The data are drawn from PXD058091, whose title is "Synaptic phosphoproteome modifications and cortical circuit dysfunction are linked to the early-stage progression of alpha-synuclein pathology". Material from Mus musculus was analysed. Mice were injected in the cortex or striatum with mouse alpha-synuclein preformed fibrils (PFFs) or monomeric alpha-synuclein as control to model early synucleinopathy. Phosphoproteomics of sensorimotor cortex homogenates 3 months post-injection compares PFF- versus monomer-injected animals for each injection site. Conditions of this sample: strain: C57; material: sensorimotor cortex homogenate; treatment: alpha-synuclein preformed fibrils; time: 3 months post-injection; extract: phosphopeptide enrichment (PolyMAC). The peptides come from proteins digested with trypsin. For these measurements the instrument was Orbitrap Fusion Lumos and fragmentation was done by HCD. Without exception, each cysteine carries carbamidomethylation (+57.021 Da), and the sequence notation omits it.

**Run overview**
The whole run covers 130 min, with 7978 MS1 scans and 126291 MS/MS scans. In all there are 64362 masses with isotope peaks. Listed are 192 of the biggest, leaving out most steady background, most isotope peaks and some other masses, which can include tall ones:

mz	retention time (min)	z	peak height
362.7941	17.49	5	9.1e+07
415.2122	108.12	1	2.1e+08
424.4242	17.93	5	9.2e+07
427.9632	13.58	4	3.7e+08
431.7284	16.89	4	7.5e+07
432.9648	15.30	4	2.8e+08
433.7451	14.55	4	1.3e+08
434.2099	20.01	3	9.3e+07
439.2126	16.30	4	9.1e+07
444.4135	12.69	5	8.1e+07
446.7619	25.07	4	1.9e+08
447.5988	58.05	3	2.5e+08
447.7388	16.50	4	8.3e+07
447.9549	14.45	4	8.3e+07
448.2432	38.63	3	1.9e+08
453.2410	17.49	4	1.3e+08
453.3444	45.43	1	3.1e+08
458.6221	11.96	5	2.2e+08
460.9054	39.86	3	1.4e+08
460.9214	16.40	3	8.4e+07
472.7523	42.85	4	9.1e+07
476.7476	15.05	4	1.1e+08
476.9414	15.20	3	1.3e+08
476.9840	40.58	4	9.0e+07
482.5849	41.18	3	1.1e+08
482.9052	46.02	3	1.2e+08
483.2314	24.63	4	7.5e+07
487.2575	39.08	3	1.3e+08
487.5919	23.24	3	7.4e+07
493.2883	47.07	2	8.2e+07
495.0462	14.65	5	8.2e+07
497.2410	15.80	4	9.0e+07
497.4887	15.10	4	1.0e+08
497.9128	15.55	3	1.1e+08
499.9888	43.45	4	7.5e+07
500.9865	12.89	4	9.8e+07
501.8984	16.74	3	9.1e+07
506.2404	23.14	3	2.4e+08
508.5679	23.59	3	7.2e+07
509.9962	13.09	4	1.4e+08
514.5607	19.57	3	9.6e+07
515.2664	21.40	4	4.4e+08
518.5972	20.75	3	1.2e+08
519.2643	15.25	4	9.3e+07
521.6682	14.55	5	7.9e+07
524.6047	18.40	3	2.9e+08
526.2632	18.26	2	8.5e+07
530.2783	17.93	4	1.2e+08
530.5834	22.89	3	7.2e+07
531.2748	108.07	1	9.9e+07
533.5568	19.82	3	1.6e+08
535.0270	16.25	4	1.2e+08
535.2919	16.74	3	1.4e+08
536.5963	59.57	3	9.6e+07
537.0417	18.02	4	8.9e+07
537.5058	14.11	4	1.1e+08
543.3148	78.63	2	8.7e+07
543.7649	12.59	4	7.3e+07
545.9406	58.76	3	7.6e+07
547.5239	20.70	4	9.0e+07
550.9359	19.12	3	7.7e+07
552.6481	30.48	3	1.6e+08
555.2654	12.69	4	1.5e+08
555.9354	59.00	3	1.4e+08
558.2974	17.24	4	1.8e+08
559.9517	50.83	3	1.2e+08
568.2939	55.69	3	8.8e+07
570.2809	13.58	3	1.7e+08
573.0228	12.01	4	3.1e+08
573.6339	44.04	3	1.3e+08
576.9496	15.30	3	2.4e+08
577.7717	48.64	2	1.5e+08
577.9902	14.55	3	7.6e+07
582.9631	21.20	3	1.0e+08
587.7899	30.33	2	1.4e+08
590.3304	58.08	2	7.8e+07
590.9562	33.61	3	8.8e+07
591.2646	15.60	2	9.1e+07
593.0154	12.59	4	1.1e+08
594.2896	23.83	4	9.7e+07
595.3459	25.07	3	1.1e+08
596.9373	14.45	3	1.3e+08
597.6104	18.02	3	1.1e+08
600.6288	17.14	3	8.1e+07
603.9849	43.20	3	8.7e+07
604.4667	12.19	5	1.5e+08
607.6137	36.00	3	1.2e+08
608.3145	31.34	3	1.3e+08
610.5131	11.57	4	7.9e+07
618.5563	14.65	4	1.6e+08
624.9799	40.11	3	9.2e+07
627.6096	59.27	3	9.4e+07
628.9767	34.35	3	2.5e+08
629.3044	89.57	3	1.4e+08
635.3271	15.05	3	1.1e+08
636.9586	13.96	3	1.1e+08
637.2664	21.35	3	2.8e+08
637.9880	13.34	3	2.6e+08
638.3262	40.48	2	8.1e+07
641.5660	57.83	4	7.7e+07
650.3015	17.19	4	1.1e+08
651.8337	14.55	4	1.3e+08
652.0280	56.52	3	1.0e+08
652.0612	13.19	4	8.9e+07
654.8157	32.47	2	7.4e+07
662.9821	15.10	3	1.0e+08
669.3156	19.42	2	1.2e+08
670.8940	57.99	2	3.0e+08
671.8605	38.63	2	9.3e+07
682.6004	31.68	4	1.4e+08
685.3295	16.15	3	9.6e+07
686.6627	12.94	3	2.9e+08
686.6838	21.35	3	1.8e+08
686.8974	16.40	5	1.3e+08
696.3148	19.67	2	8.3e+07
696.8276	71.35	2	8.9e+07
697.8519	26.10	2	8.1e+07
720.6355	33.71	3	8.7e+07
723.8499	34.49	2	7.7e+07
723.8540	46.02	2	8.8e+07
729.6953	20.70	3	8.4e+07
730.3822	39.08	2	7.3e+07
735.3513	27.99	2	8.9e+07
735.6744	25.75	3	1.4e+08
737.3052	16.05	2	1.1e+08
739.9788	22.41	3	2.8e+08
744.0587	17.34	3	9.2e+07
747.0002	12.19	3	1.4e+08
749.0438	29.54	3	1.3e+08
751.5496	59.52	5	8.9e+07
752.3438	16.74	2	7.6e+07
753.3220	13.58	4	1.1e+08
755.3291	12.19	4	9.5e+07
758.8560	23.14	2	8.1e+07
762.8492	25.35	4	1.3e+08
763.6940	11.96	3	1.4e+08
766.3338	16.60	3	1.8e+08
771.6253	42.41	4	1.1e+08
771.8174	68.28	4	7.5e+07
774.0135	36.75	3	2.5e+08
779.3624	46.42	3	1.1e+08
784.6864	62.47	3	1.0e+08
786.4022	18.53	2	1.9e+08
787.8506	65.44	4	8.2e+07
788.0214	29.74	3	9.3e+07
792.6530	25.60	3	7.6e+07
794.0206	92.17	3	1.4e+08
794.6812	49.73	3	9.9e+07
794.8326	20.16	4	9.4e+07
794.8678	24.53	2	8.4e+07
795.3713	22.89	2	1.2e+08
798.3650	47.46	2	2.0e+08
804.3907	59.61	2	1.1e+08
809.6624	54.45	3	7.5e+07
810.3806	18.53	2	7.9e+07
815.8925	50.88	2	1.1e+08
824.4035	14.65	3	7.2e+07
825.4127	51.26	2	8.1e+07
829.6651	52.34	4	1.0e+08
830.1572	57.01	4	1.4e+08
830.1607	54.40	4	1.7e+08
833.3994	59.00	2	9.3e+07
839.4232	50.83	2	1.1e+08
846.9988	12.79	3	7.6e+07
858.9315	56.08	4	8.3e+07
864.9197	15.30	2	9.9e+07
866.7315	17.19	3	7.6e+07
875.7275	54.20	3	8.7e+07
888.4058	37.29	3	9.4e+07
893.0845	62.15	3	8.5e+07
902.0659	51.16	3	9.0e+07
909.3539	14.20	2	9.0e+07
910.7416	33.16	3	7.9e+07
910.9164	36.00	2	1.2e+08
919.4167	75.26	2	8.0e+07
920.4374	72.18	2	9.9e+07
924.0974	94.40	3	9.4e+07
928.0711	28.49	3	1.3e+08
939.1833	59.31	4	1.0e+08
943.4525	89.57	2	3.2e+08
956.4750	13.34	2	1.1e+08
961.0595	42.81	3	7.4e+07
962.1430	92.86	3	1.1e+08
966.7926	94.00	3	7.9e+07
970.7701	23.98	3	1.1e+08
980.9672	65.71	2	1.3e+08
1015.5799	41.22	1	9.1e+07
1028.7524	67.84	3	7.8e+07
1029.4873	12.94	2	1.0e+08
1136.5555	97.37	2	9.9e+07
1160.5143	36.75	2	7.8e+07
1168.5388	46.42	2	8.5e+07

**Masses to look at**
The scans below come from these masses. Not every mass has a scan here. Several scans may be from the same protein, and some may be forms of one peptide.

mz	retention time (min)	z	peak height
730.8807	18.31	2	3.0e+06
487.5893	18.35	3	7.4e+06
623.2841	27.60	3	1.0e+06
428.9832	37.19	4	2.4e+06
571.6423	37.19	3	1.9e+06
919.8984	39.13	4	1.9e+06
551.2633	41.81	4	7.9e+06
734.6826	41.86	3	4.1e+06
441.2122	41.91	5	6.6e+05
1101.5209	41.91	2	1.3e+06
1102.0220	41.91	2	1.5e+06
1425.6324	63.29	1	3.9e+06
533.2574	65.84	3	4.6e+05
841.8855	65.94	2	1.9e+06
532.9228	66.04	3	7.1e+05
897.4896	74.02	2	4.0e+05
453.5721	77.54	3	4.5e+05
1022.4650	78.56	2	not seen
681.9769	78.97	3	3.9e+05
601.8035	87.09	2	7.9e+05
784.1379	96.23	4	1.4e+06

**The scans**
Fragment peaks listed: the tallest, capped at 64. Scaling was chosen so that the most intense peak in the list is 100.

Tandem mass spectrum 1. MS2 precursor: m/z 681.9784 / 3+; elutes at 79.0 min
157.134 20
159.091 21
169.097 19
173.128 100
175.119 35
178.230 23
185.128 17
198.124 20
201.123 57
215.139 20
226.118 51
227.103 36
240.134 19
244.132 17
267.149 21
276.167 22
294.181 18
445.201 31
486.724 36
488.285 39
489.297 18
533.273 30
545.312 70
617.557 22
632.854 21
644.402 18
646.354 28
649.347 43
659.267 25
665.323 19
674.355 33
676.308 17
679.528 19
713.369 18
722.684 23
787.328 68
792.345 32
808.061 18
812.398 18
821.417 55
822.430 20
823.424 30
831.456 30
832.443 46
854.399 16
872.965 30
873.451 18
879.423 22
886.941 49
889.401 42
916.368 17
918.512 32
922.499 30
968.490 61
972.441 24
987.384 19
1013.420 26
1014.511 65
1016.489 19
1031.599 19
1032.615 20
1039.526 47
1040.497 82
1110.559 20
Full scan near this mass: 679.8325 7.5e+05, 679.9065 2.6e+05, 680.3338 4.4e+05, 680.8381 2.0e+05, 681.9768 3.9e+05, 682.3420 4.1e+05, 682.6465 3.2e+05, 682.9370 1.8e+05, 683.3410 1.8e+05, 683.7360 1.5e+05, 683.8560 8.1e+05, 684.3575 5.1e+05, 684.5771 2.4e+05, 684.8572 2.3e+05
Labelled peaks: 294.181 [y2 +FK] | 488.285 [y4 +PP] | 545.312 [y5 +G] | 674.355 [y6 +E] | 821.417 [y7 +F] | 968.490 [y8 +F] | 1039.526 [y9 +A] | 1110.559 [y10 +A] | 185.128 [b2 +LA] | 987.384 [b10-H2O] | 157.134 [a2] | 676.308 [precursor-NH3^3]
Suggested sequence: LATGSDDNCAAFFEGPPFK, 99%
Source protein: WD repeat-containing protein 1 (Wdr1, O88342)
Likely co-fragmented peptide: ERDEEQPELSTVEELIK (3+, m/z 682.01): 659.267 [b5] | 918.512 [y8] | 1013.420 [b8] | 1031.599 [y9]

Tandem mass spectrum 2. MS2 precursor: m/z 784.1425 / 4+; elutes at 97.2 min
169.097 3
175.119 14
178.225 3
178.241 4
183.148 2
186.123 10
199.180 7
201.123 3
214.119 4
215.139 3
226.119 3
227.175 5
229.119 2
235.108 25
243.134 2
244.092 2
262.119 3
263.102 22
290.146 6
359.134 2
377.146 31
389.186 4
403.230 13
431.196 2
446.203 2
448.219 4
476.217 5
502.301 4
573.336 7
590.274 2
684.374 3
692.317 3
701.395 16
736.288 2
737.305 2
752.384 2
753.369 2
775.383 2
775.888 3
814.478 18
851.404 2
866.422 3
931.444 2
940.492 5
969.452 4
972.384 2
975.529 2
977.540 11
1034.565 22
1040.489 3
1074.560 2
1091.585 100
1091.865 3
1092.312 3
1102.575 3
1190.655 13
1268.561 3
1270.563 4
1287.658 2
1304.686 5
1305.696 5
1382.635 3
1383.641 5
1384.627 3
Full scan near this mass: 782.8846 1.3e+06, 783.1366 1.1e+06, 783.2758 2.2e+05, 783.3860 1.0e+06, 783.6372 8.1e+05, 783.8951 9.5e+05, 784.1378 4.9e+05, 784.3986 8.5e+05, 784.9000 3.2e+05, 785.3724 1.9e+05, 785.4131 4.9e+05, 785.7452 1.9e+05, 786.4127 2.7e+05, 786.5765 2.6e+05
Labelled peaks: 175.119 [y1 +R] | 290.146 [y2 +D] | 403.230 [y3 +L] | 502.301 [y4 +V] | 573.336 [y5 +A] | 701.395 [y6 +Q] | 814.478 [y7 +I] | 977.540 [y8 +Y] | 1034.565 [y9 +G] | 1091.585 [y10 +G] | 1190.655 [y11 +V] | 1304.686 [y12 +N] | 684.374 [y6-NH3] | 1074.560 [y10-NH3] | 775.383 [y14-NH3^2] | 1040.489 [b18-H2O^2] | 169.097 [internal AP] | 186.123 [internal NV-CO] | 201.123 [internal LD-CO] | 214.119 [internal NV] | 229.119 [internal LD] | 235.108 [internal DF-CO] | 262.119 [internal FN] | 263.102 [internal DF] | 377.146 [internal NDF] | 476.217 [internal DFNV] | 775.888 [y14-NH3^2 M+1] | 1305.696 [y12 M+1]
Suggested sequence: LWS(+79.97)AKAPNDFNLKDFNVGGYIQAVLDR as its M+2 isotope, 80%
Source protein: Glycogen phosphorylase, muscle form (Pygm, Q9WUB3), if the peptide is right

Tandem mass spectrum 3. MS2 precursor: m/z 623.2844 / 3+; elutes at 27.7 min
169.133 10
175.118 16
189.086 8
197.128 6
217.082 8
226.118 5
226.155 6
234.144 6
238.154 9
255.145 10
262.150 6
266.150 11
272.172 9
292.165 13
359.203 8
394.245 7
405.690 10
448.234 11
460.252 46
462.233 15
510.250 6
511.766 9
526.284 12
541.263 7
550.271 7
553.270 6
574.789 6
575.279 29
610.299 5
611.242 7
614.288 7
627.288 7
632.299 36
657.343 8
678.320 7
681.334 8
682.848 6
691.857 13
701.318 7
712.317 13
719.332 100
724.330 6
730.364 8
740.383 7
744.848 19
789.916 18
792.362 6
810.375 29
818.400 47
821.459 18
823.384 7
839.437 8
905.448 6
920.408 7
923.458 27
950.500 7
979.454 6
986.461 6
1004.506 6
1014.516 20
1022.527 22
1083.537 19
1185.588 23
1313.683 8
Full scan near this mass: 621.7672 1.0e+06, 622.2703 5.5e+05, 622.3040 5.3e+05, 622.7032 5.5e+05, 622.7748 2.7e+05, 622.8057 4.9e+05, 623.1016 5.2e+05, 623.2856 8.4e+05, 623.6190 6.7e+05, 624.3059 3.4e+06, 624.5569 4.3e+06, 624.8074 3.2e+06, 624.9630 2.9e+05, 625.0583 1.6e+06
Labelled peaks: 175.118 [y1 +R] | 719.332 [b7] | 979.454 [b9 +M(+15.99)I] | 701.318 [b7-H2O]
Suggested sequence: TVGM(+15.99)LSNM(+15.99)ISFYDMAR, 25%; alternatively PYPCPAEGCDRRFSR, 15%; alternatively TVGM(+15.99)LSNMISFYDM(+15.99)AR, 15%
Source protein: V-type proton ATPase catalytic subunit A (Atp6v1a, P50516), if the peptide is right

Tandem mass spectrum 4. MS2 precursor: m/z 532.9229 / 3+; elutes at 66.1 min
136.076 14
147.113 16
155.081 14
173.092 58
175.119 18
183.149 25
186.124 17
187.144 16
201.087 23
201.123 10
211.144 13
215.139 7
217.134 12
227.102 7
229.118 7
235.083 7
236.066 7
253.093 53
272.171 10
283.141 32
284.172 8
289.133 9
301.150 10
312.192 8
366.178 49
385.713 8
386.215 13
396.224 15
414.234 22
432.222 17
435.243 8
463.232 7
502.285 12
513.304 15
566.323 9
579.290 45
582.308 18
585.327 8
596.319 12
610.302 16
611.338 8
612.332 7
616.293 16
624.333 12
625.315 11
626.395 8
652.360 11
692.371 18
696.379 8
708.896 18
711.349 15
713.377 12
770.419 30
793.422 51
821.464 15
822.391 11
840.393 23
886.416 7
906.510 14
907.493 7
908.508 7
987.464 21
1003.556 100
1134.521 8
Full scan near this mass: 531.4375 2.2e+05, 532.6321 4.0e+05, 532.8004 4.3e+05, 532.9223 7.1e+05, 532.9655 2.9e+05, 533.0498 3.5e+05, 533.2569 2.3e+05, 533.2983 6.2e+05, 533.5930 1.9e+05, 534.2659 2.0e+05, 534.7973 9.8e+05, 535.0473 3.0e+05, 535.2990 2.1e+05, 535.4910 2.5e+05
Labelled peaks: 147.113 [y1 +K] | 435.243 [y3 +CK] | 582.308 [y4 +F] | 711.349 [y5 +E] | 840.393 [y6 +E] | 987.464 [y7 +F] | 1134.521 [y8 +F] | 616.293 [y9^2 +P] | 253.093 [b2 +DH] | 366.178 [b3 +I] | 463.232 [b4 +P] | 610.302 [b5 +F] | 886.416 [b7 +FE] | 283.141 [y4-NH3^2] | 822.391 [y6-H2O] | 235.083 [b2-H2O]
Suggested sequence: DHIPFFEEFCKK, 99%
Source protein: Serine incorporator 5 (Serinc5, Q8BHJ6)

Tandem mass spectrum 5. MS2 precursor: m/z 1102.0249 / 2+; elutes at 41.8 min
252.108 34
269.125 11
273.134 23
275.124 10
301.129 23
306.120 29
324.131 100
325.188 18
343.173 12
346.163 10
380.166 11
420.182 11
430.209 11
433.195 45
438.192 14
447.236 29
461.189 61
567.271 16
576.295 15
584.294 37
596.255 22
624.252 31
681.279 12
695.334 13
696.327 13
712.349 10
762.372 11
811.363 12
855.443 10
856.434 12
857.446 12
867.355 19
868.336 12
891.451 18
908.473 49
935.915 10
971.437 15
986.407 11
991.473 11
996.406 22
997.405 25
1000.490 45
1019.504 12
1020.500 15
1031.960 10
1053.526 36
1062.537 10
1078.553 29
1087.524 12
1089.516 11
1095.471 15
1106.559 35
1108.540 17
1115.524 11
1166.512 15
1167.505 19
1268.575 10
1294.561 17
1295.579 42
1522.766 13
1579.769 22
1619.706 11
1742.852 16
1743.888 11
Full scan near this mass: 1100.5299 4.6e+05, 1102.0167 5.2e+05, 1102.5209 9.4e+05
Labelled peaks: 447.236 [y3 +NWK] | 584.294 [y4 +H] | 712.349 [y5 +Q] | 908.473 [y7 +PV] | 1108.540 [y9 +AQ(+0.98)] | 1522.766 [y12 +WEV] | 1579.769 [y13 +G] | 1742.852 [y14 +Y] | 324.131 [b3 +DAH] | 461.189 [b4 +H] | 624.252 [b5 +Y] | 681.279 [b6 +G] | 867.355 [b7 +W] | 996.406 [b8 +E] | 1095.471 [b9 +V] | 1166.512 [b10 +A] | 1619.706 [b14] | 935.915 [b16^2 +HN] | 430.209 [y3-NH3] | 567.271 [y4-NH3] | 695.334 [y5-NH3] | 891.451 [y7-NH3] | 1020.500 [y8-NH3] | 306.120 [b3-H2O] | 433.195 [a4] | 596.255 [a5] | 252.108 [internal HN] | 273.134 [internal HY-CO] | 275.124 [internal HH] | 301.129 [internal HY] | 325.188 [internal PVQ] | 346.163 [internal AHH] | 380.166 [internal QHN] | 438.192 [internal HHY] | 762.372 [internal PVQHNW] | 997.405 [b8 M+1] | 1167.505 [b10 M+1]
Suggested sequence: DAHHYGWEVAQ(+0.98)PVQHNWK, 85%
Source protein: Thioredoxin reductase 2, mitochondrial (Txnrd2, Q9JLT4)

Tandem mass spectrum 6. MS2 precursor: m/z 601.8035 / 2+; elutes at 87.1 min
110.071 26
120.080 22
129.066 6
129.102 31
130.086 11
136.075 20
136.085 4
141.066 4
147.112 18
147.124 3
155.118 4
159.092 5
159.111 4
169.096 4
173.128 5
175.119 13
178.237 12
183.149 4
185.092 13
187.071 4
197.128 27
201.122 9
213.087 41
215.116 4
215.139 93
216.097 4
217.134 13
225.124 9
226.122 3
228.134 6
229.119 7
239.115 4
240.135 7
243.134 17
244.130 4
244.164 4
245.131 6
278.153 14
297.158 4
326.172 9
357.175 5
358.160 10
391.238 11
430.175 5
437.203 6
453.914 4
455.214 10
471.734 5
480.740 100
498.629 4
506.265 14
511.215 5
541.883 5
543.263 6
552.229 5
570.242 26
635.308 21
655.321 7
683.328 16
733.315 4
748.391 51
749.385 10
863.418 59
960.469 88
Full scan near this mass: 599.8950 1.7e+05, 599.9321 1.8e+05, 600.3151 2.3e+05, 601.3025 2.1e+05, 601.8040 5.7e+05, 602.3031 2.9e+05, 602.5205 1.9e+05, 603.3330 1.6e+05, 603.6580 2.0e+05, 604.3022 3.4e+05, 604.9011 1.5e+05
Labelled peaks: 147.112 [y1 +K] | 278.153 [y2 +M] | 391.238 [y3 +L] | 506.265 [y4 +D] | 635.308 [y5 +E] | 748.391 [y6 +L] | 863.418 [y7 +D] | 960.469 [y8 +P] | 480.740 [y8^2] | 243.134 [b2 +EL] | 455.214 [b4 +PD] | 129.102 [y1-H2O] | 130.086 [y1-NH3] | 471.734 [y8-H2O^2] | 225.124 [b2-H2O] | 437.203 [b4-H2O] | 215.139 [a2] | 185.092 [internal PD-CO] | 201.122 [internal DL-CO] | 213.087 [internal PD] | 229.119 [internal DL] | 245.131 [internal LM] | 326.172 [internal LPD] | 358.160 [internal DLE] | 570.242 [internal PDLED] | 683.328 [internal PDLEDL]
Suggested sequence: ELPDLEDLMK, 99%
Source protein: Glyoxalase domain-containing protein 4 (Glod4, Q9CPV4)

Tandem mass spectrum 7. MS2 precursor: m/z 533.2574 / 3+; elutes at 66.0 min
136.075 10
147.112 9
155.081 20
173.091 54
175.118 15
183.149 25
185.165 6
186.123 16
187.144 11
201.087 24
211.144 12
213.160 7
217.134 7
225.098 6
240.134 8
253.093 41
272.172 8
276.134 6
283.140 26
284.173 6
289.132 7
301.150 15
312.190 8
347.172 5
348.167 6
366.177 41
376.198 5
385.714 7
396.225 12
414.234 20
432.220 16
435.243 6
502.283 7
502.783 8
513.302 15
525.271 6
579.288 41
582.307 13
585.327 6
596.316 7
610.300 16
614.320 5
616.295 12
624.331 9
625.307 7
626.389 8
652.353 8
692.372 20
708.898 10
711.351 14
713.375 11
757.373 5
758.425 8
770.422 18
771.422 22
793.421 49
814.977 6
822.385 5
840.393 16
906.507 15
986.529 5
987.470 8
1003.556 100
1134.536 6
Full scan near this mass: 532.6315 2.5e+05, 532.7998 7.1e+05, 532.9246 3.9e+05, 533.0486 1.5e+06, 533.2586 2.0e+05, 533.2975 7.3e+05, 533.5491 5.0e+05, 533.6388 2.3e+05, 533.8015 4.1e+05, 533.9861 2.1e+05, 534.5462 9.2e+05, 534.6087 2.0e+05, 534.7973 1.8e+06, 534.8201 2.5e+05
Labelled peaks: 147.112 [y1 +K] | 435.243 [y3 +CK] | 582.307 [y4 +F] | 711.351 [y5 +E] | 840.393 [y6 +E] | 987.470 [y7 +F] | 1134.536 [y8 +F] | 616.295 [y9^2 +P] | 253.093 [b2 +DH] | 366.177 [b3 +I] | 610.300 [b5 +PF] | 757.373 [b6 +F] | 283.140 [y4-NH3^2] | 347.172 [y5-H2O^2] | 822.385 [y6-H2O] | 348.167 [b3-H2O] | 225.098 [a2]
Suggested sequence: DHIPFFEEFCKK as its M+1 isotope, 99%
Source protein: Serine incorporator 5 (Serinc5, Q8BHJ6)

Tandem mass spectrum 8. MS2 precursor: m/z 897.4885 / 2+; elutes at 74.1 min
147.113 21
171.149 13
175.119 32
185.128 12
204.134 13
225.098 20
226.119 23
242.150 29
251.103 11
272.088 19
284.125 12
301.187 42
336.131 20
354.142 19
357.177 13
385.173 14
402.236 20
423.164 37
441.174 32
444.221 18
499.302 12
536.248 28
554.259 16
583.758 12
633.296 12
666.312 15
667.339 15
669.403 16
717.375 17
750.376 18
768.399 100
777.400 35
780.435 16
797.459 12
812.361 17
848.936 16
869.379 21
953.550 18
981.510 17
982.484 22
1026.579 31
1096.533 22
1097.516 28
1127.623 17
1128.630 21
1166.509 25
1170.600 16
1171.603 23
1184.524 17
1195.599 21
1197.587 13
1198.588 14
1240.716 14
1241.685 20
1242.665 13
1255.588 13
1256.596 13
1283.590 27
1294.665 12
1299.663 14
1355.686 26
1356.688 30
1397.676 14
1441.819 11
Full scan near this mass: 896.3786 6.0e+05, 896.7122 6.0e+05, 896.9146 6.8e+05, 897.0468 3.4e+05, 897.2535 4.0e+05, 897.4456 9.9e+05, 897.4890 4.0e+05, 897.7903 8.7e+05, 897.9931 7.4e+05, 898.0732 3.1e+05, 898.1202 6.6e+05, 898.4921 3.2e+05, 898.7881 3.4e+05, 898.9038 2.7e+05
Labelled peaks: 147.113 [y1 +K] | 204.134 [y2 +G] | 301.187 [y3 +P] | 402.236 [y4 +T] | 717.375 [y7 +SLD] | 1026.579 [y10 +PLV] | 1127.623 [y11 +T] | 1240.716 [y12 +L] | 354.142 [b3 +ESH] | 441.174 [b4 +S] | 554.259 [b5 +I] | 667.339 [b6 +L] | 768.399 [b7 +T] | 780.435 [y15-H2O^2] | 336.131 [b3-H2O] | 423.164 [b4-H2O] | 536.248 [b5-H2O] | 750.376 [b7-H2O] | 1128.630 [y11 M+1]
Suggested sequence: ESHSILTPLVSLDTPGK, 99%
Source protein: Glyoxalase domain-containing protein 4 (Glod4, Q9CPV4)

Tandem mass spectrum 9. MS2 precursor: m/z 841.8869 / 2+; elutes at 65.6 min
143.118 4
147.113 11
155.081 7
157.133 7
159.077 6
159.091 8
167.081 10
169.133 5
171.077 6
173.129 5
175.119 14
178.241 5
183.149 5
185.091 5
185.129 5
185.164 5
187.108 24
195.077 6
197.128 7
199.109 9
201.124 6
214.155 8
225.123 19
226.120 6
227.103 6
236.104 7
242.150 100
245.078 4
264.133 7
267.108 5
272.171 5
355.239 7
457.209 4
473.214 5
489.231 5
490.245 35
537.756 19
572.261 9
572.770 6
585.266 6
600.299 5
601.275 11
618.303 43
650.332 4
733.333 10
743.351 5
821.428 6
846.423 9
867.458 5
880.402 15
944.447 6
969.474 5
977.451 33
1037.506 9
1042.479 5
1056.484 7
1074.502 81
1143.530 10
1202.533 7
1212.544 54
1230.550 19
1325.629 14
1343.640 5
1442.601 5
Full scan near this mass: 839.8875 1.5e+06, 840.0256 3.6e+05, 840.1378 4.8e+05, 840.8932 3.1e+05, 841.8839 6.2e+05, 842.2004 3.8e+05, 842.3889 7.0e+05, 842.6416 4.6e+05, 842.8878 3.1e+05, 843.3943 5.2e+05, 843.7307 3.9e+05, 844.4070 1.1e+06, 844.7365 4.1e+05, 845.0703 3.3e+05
Labelled peaks: 175.119 [y1 +R] | 490.245 [y4 +PMS] | 618.303 [y5 +Q] | 733.333 [y6 +D] | 880.402 [y7 +F] | 977.451 [y8 +P] | 489.231 [y8^2] | 1074.502 [y9 +P] | 537.756 [y9^2] | 242.150 [b2 +LQ] | 355.239 [b3 +I] | 473.214 [y4-NH3] | 600.299 [y5-H2O] | 601.275 [y5-NH3] | 1056.484 [y9-H2O] | 1143.530 [y10-H3PO4] | 572.261 [y10-H3PO4^2] | 1230.550 [y11-H3PO4] | 1343.640 [y12-H3PO4] | 225.123 [b2-NH3] | 214.155 [a2] | 173.129 [internal IS-CO] | 201.124 [internal IS] | 226.120 [internal QP] | 457.209 [internal PPFD] | 585.266 [internal PPFDQ]
Suggested sequence: LQISS(+79.97)PPFDQPMSR, 95%
Source protein: Cyclin-dependent kinase 17 (Cdk17, Q8K0D0)

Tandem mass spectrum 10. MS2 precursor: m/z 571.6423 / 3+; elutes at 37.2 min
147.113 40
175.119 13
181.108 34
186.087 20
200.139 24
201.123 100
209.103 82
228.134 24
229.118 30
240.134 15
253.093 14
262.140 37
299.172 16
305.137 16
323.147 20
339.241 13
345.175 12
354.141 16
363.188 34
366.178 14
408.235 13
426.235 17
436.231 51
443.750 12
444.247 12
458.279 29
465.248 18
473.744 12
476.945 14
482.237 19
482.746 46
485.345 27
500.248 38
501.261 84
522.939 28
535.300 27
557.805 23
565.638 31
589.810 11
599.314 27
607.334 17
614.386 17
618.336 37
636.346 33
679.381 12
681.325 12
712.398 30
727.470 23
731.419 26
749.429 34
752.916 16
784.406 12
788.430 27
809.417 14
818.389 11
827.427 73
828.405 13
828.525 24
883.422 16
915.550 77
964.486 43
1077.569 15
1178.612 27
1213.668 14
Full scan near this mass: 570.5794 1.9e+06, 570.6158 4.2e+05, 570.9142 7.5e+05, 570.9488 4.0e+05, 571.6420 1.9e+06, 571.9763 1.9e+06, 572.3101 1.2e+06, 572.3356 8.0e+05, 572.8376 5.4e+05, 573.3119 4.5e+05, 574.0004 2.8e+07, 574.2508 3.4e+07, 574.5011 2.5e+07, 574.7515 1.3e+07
Labelled peaks: 147.113 [y1 +K] | 262.140 [y2 +D] | 363.188 [y3 +T] | 500.248 [y4 +H] | 599.314 [y5 +V] | 712.398 [y6 +I] | 827.427 [y7 +D] | 964.486 [y8 +H] | 482.746 [y8^2] | 1077.569 [y9 +L] | 1178.612 [y10 +T] | 589.810 [y10^2] | 752.916 [y13^2 +NIV] | 788.430 [y14^2 +A] | 209.103 [b2 +HA] | 323.147 [b3 +N] | 436.231 [b4 +I] | 535.300 [b5 +V] | 636.346 [b6 +T] | 749.429 [b7 +L] | 443.750 [b8^2 +H] | 501.261 [b9^2 +D] | 557.805 [b10^2 +I] | 1213.668 [b11 +V] | 607.334 [b11^2] | 345.175 [y3-H2O] | 482.237 [y4-H2O] | 809.417 [y7-H2O] | 473.744 [y8-H2O^2] | 305.137 [b3-H2O] | 618.336 [b6-H2O] | 731.419 [b7-H2O] | 181.108 [a2] | 408.235 [a4] | 565.638 [precursor-H2O^3] | 186.087 [internal AN] | 200.139 [internal NI-CO] | 201.123 [internal VT] | 228.134 [internal NI] | 253.093 [internal HD] | 299.172 [internal ANI] | 354.141 [internal HTD] | 366.178 [internal LHD] | 465.248 [internal HDIV] | 444.247 [b8^2 M+1]
Suggested sequence: HANIVTLHDIVHTDK, 99%
Source protein: Cyclin-dependent kinase 17 (Cdk17, Q8K0D0)
Likely co-fragmented peptide: DLSTIEPLKK (2+, m/z 572.34): 229.118 [b2] | 485.345 [y4] | 614.386 [y5] | 727.470 [y6] | 828.525 [y7] | 915.550 [y8]

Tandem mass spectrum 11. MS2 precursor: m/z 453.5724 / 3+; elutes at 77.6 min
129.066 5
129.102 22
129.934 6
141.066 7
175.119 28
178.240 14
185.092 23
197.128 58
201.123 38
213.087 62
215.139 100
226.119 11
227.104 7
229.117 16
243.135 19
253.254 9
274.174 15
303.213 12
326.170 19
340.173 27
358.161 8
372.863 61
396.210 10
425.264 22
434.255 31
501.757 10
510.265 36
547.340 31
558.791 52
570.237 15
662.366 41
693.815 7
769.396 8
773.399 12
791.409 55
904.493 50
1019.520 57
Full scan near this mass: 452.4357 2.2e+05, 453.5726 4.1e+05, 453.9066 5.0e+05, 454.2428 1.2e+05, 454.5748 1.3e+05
Relative to scan 6, the neutral mass is about 156.10 Da heavier. Shared peaks include that scan's b2. Shifted by that mass: scan 6's y1 to 303.213 (y2 here), y2 to 434.255 (y3 here), y3 to 547.340 (y4 here), y4 to 662.366 (y5 here), y5 to 791.409 (y6 here).
Labelled peaks: 175.119 [y1 +R] | 303.213 [y2 +K] | 434.255 [y3 +M] | 547.340 [y4 +L] | 274.174 [y4^2] | 662.366 [y5 +D] | 791.409 [y6 +E] | 396.210 [y6^2] | 904.493 [y7 +L] | 1019.520 [y8 +D] | 510.265 [y8^2] | 558.791 [y9^2 +P] | 372.863 [y9^3] | 243.135 [b2 +EL] | 773.399 [y6-H2O] | 215.139 [a2] | 185.092 [internal PD-CO] | 201.123 [internal DL-CO] | 213.087 [internal PD] | 229.117 [internal DL] | 326.170 [internal LPD] | 358.161 [internal DLE]
Suggested sequence: ELPDLEDLMKR, 99%
Source protein: Glyoxalase domain-containing protein 4 (Glod4, Q9CPV4)

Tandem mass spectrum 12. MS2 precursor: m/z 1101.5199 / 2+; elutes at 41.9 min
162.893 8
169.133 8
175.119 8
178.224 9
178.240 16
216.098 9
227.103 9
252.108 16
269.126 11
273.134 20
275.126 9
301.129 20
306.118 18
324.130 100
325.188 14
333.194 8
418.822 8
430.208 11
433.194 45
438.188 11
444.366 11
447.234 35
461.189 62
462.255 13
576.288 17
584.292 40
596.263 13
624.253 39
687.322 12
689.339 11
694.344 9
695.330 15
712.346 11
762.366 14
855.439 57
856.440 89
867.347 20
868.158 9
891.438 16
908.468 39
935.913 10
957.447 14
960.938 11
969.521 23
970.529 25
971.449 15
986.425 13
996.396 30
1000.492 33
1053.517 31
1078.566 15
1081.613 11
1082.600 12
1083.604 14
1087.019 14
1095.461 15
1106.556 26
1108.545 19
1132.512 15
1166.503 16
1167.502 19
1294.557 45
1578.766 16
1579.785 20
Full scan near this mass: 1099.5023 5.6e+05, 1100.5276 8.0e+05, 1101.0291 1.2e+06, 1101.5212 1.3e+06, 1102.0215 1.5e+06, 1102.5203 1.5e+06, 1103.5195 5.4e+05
Compared with scan 5, the neutral mass is about 1.01 Da lighter. Recurring here: scan 5's b7, b8, b9, b10, y3, y4, y5 and y7. Shifted by that mass: scan 5's y13 to 1578.766.
Labelled peaks: 333.194 [y2 +WK] | 447.234 [y3 +N] | 584.292 [y4 +H] | 712.346 [y5 +Q] | 908.468 [y7 +PV] | 1578.766 [y13] | 324.130 [b3 +DAH] | 461.189 [b4 +H] | 624.253 [b5 +Y] | 867.347 [b7 +GW] | 996.396 [b8 +E] | 1095.461 [b9 +V] | 1166.503 [b10 +A] | 1294.557 [b11 +Q] | 430.208 [y3-NH3] | 695.330 [y5-NH3] | 891.438 [y7-NH3] | 306.118 [b3-H2O] | 433.194 [a4] | 325.188 [internal QPV] | 438.188 [internal HHY] | 576.288 [internal PVQHN] | 762.366 [internal PVQHNW] | 1167.502 [b10 M+1]
Suggested sequence: DAHHYGWEVAQPVQHNWK, 99%
Source protein: Thioredoxin reductase 2, mitochondrial (Txnrd2, Q9JLT4)

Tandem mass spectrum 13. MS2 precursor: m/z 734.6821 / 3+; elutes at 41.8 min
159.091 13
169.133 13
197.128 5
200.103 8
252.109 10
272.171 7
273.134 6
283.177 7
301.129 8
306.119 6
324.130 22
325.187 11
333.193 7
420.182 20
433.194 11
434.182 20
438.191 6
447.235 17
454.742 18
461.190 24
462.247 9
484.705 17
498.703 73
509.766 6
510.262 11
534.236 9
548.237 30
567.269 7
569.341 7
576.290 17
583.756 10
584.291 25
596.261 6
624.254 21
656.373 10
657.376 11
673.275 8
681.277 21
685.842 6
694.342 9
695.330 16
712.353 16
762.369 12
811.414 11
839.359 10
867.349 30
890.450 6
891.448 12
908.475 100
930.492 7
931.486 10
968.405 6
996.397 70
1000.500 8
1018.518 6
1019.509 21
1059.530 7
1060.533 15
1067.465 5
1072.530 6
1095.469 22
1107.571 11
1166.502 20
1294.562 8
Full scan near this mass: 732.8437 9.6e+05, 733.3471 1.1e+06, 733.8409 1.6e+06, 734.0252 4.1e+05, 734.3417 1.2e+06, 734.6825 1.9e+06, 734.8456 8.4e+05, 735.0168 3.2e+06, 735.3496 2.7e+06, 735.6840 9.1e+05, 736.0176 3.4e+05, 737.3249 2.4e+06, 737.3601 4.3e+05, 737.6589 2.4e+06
Same neutral mass as scan 12, in a different charge state and at about the same time. The peaks in common include that scan's b9, b10, b11, y2, y3, y4, y5 and y7.
Labelled peaks: 333.193 [y2 +WK] | 447.235 [y3 +N] | 584.291 [y4 +H] | 712.353 [y5 +Q] | 811.414 [y6 +V] | 908.475 [y7 +P] | 454.742 [y7^2] | 1107.571 [y9 +AQ] | 324.130 [b3 +DAH] | 461.190 [b4 +H] | 624.254 [b5 +Y] | 681.277 [b6 +G] | 867.349 [b7 +W] | 434.182 [b7^2] | 996.397 [b8 +E] | 498.703 [b8^2] | 1095.469 [b9 +V] | 548.237 [b9^2] | 1166.502 [b10 +A] | 583.756 [b10^2] | 1294.562 [b11 +Q] | 567.269 [y4-NH3] | 695.330 [y5-NH3] | 891.448 [y7-NH3] | 1019.509 [y8-NH3] | 510.262 [y8-NH3^2] | 306.119 [b3-H2O] | 433.194 [a4] | 596.261 [a5] | 839.359 [a7] | 968.405 [a8] | 1067.465 [a9] | 169.133 [internal PV-CO] | 197.128 [internal PV] | 200.103 [internal AQ] | 252.109 [internal HN] | 273.134 [internal HY-CO] | 301.129 [internal HY] | 325.187 [internal QPV] | 438.191 [internal HHY] | 462.247 [internal PVQH] | 576.290 [internal PVQHN] | 762.369 [internal PVQHNW] | 159.091 [immonium W]
Suggested sequence: DAHHYGWEVAQPVQHNWK, 99%
Source protein: Thioredoxin reductase 2, mitochondrial (Txnrd2, Q9JLT4)

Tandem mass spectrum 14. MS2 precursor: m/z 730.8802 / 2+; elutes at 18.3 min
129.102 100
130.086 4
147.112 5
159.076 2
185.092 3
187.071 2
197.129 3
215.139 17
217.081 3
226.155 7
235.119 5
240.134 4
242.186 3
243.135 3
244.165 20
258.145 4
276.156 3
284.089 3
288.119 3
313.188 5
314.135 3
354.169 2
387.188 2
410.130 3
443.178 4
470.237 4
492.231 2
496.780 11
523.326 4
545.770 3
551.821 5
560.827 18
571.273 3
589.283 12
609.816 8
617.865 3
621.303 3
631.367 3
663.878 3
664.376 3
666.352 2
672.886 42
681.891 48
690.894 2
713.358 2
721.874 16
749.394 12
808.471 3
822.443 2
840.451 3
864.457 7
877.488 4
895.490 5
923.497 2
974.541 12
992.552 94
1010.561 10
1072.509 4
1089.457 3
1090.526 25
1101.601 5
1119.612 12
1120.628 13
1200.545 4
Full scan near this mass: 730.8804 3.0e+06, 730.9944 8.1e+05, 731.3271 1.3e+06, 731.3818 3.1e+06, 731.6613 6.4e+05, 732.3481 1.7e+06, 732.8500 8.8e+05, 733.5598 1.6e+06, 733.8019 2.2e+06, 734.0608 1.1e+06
Labelled peaks: 147.112 [y1 +K] | 244.165 [y2 +P] | 621.303 [y5 +PLS(+79.97)] | 1090.526 [y9] | 545.770 [y9^2] | 609.816 [y10^2 +K] | 666.352 [y11^2 +I] | 243.135 [b2 +EI] | 840.451 [b7] | 129.102 [y1-H2O] | 130.086 [y1-NH3] | 226.155 [y2-H2O] | 313.188 [y3-H3PO4] | 523.326 [y5-H3PO4] | 808.471 [y7-H3PO4] | 895.490 [y8-H3PO4] | 992.552 [y9-H3PO4] | 1072.509 [y9-H2O] | 496.780 [y9-H3PO4^2] | 1120.628 [y10-H3PO4] | 560.827 [y10-H3PO4^2] | 822.443 [b7-H2O] | 1119.612 [b10-H3PO4] | 1200.545 [b10-NH3] | 215.139 [a2] | 681.891 [precursor-H3PO4^2] | 721.874 [precursor-H2O^2] | 185.092 [internal PS] | 217.081 [internal SE] | 242.186 [internal IK] | 314.135 [internal PSE] | 470.237 [internal PSER]
Suggested sequence: EIKPSERPLS(+79.97)PK, 99%
Source protein: Rho guanine nucleotide exchange factor 6 (Arhgef6, Q8K4I3)

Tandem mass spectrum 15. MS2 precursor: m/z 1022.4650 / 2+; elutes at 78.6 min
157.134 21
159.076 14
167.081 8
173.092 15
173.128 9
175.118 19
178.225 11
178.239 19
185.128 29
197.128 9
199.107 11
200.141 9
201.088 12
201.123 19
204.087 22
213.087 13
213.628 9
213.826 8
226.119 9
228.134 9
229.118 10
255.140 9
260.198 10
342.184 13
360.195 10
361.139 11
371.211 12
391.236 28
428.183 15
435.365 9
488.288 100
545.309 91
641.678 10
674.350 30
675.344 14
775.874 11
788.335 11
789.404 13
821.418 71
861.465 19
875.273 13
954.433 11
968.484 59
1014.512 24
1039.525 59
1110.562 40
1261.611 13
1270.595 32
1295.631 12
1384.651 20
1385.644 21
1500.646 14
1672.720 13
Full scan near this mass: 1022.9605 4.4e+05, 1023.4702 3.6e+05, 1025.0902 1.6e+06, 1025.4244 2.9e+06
Same neutral mass as scan 1, in a different charge state and at about the same time. The peaks in common include scan 1's b2, y4, y5, y6, y7, y8, y9 and y10.
Labelled peaks: 391.236 [y3 +PFK] | 488.288 [y4 +P] | 545.309 [y5 +G] | 674.350 [y6 +E] | 821.418 [y7 +F] | 968.484 [y8 +F] | 1039.525 [y9 +A] | 1110.562 [y10 +A] | 1270.595 [y11 +C] | 185.128 [b2 +LA] | 157.134 [a2] | 159.076 [internal TG] | 173.092 [internal AT] | 342.184 [internal PPF]
Suggested sequence: LATGSDDNCAAFFEGPPFK, 99%
Source protein: WD repeat-containing protein 1 (Wdr1, O88342)

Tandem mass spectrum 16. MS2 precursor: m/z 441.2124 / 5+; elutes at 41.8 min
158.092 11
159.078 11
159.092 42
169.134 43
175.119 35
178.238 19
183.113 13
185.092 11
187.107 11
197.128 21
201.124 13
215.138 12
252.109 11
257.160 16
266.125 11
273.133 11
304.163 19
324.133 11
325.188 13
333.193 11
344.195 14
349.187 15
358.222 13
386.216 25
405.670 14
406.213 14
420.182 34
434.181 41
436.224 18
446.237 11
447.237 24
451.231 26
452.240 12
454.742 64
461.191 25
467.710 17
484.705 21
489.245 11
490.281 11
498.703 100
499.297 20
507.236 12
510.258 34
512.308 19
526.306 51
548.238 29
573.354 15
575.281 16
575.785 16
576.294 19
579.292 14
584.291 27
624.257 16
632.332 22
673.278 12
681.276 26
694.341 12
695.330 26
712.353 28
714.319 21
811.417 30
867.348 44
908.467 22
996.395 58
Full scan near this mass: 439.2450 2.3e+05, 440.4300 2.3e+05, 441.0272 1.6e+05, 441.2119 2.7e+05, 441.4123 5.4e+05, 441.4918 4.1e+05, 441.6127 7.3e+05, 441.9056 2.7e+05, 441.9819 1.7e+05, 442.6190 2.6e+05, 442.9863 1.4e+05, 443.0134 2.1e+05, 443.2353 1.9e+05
Same neutral mass as scan 12, in a different charge state and at about the same time. Recurring here: that scan's b5, b7, b8, y2, y3, y4, y5 and y7.
Labelled peaks: 333.193 [y2 +WK] | 447.237 [y3 +N] | 584.291 [y4 +H] | 712.353 [y5 +Q] | 811.417 [y6 +V] | 406.213 [y6^2] | 908.467 [y7 +P] | 454.742 [y7^2] | 324.133 [b3 +DAH] | 461.191 [b4 +H] | 624.257 [b5 +Y] | 681.276 [b6 +G] | 867.348 [b7 +W] | 434.181 [b7^2] | 996.395 [b8 +E] | 498.703 [b8^2] | 548.238 [b9^2 +V] | 695.330 [y5-NH3] | 510.258 [y8-NH3^2] | 159.078 [a2] | 169.134 [internal PV-CO] | 197.128 [internal PV] | 252.109 [internal HN] | 266.125 [internal QH] | 325.188 [internal QPV] | 576.294 [internal PVQHN] | 159.092 [immonium W]
Suggested sequence: DAHHYGWEVAQPVQHNWK, 99%
Source protein: Thioredoxin reductase 2, mitochondrial (Txnrd2, Q9JLT4)

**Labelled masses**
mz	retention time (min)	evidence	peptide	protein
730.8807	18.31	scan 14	EIKPSERPLS(+79.97)PK	Arhgef6
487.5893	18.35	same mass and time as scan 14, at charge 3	EIKPSERPLS(+79.97)PK	Arhgef6
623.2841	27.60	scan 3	TVGM(+15.99)LSNM(+15.99)ISFYDMAR (only a guess)	Atp6v1a, if the peptide is right
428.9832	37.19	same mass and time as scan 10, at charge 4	HANIVTLHDIVHTDK	Cdk17
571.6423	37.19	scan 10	HANIVTLHDIVHTDK	Cdk17
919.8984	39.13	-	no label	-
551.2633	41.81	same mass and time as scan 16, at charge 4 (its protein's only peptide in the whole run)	DAHHYGWEVAQPVQHNWK	Txnrd2 (rests on one peptide)
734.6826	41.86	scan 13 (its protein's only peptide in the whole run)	DAHHYGWEVAQPVQHNWK	Txnrd2 (rests on one peptide)
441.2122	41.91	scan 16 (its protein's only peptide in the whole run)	DAHHYGWEVAQPVQHNWK	Txnrd2 (rests on one peptide)
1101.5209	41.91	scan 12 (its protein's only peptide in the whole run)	DAHHYGWEVAQPVQHNWK	Txnrd2 (rests on one peptide)
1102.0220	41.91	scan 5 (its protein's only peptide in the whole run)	DAHHYGWEVAQ(+0.98)PVQHNWK	Txnrd2 (rests on one peptide)
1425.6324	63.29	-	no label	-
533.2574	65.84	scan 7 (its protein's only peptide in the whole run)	DHIPFFEEFCKK as its M+1 isotope	Serinc5 (rests on one peptide)
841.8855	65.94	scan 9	LQISS(+79.97)PPFDQPMSR	Cdk17
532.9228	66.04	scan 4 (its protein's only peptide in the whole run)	DHIPFFEEFCKK	Serinc5 (rests on one peptide)
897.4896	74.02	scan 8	ESHSILTPLVSLDTPGK	Glod4
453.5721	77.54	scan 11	ELPDLEDLMKR	Glod4
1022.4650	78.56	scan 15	LATGSDDNCAAFFEGPPFK	Wdr1
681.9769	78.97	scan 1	LATGSDDNCAAFFEGPPFK	Wdr1
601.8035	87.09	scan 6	ELPDLEDLMK	Glod4
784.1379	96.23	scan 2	LWS(+79.97)AKAPNDFNLKDFNVGGYIQAVLDR as its M+2 isotope (uncertain)	Pygm, if the peptide is right

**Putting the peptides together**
- Scans 6, 8 and 11: 3 peptides of Glyoxalase domain-containing protein 4 (Glod4, Q9CPV4). These scans cover residues 210-237 of its 298 residues.
- Scans 9 and 10: 2 peptides of Cyclin-dependent kinase 17 (Cdk17, Q8K0D0). These scans cover residues 161-174 and 247-261 of its 523 residues.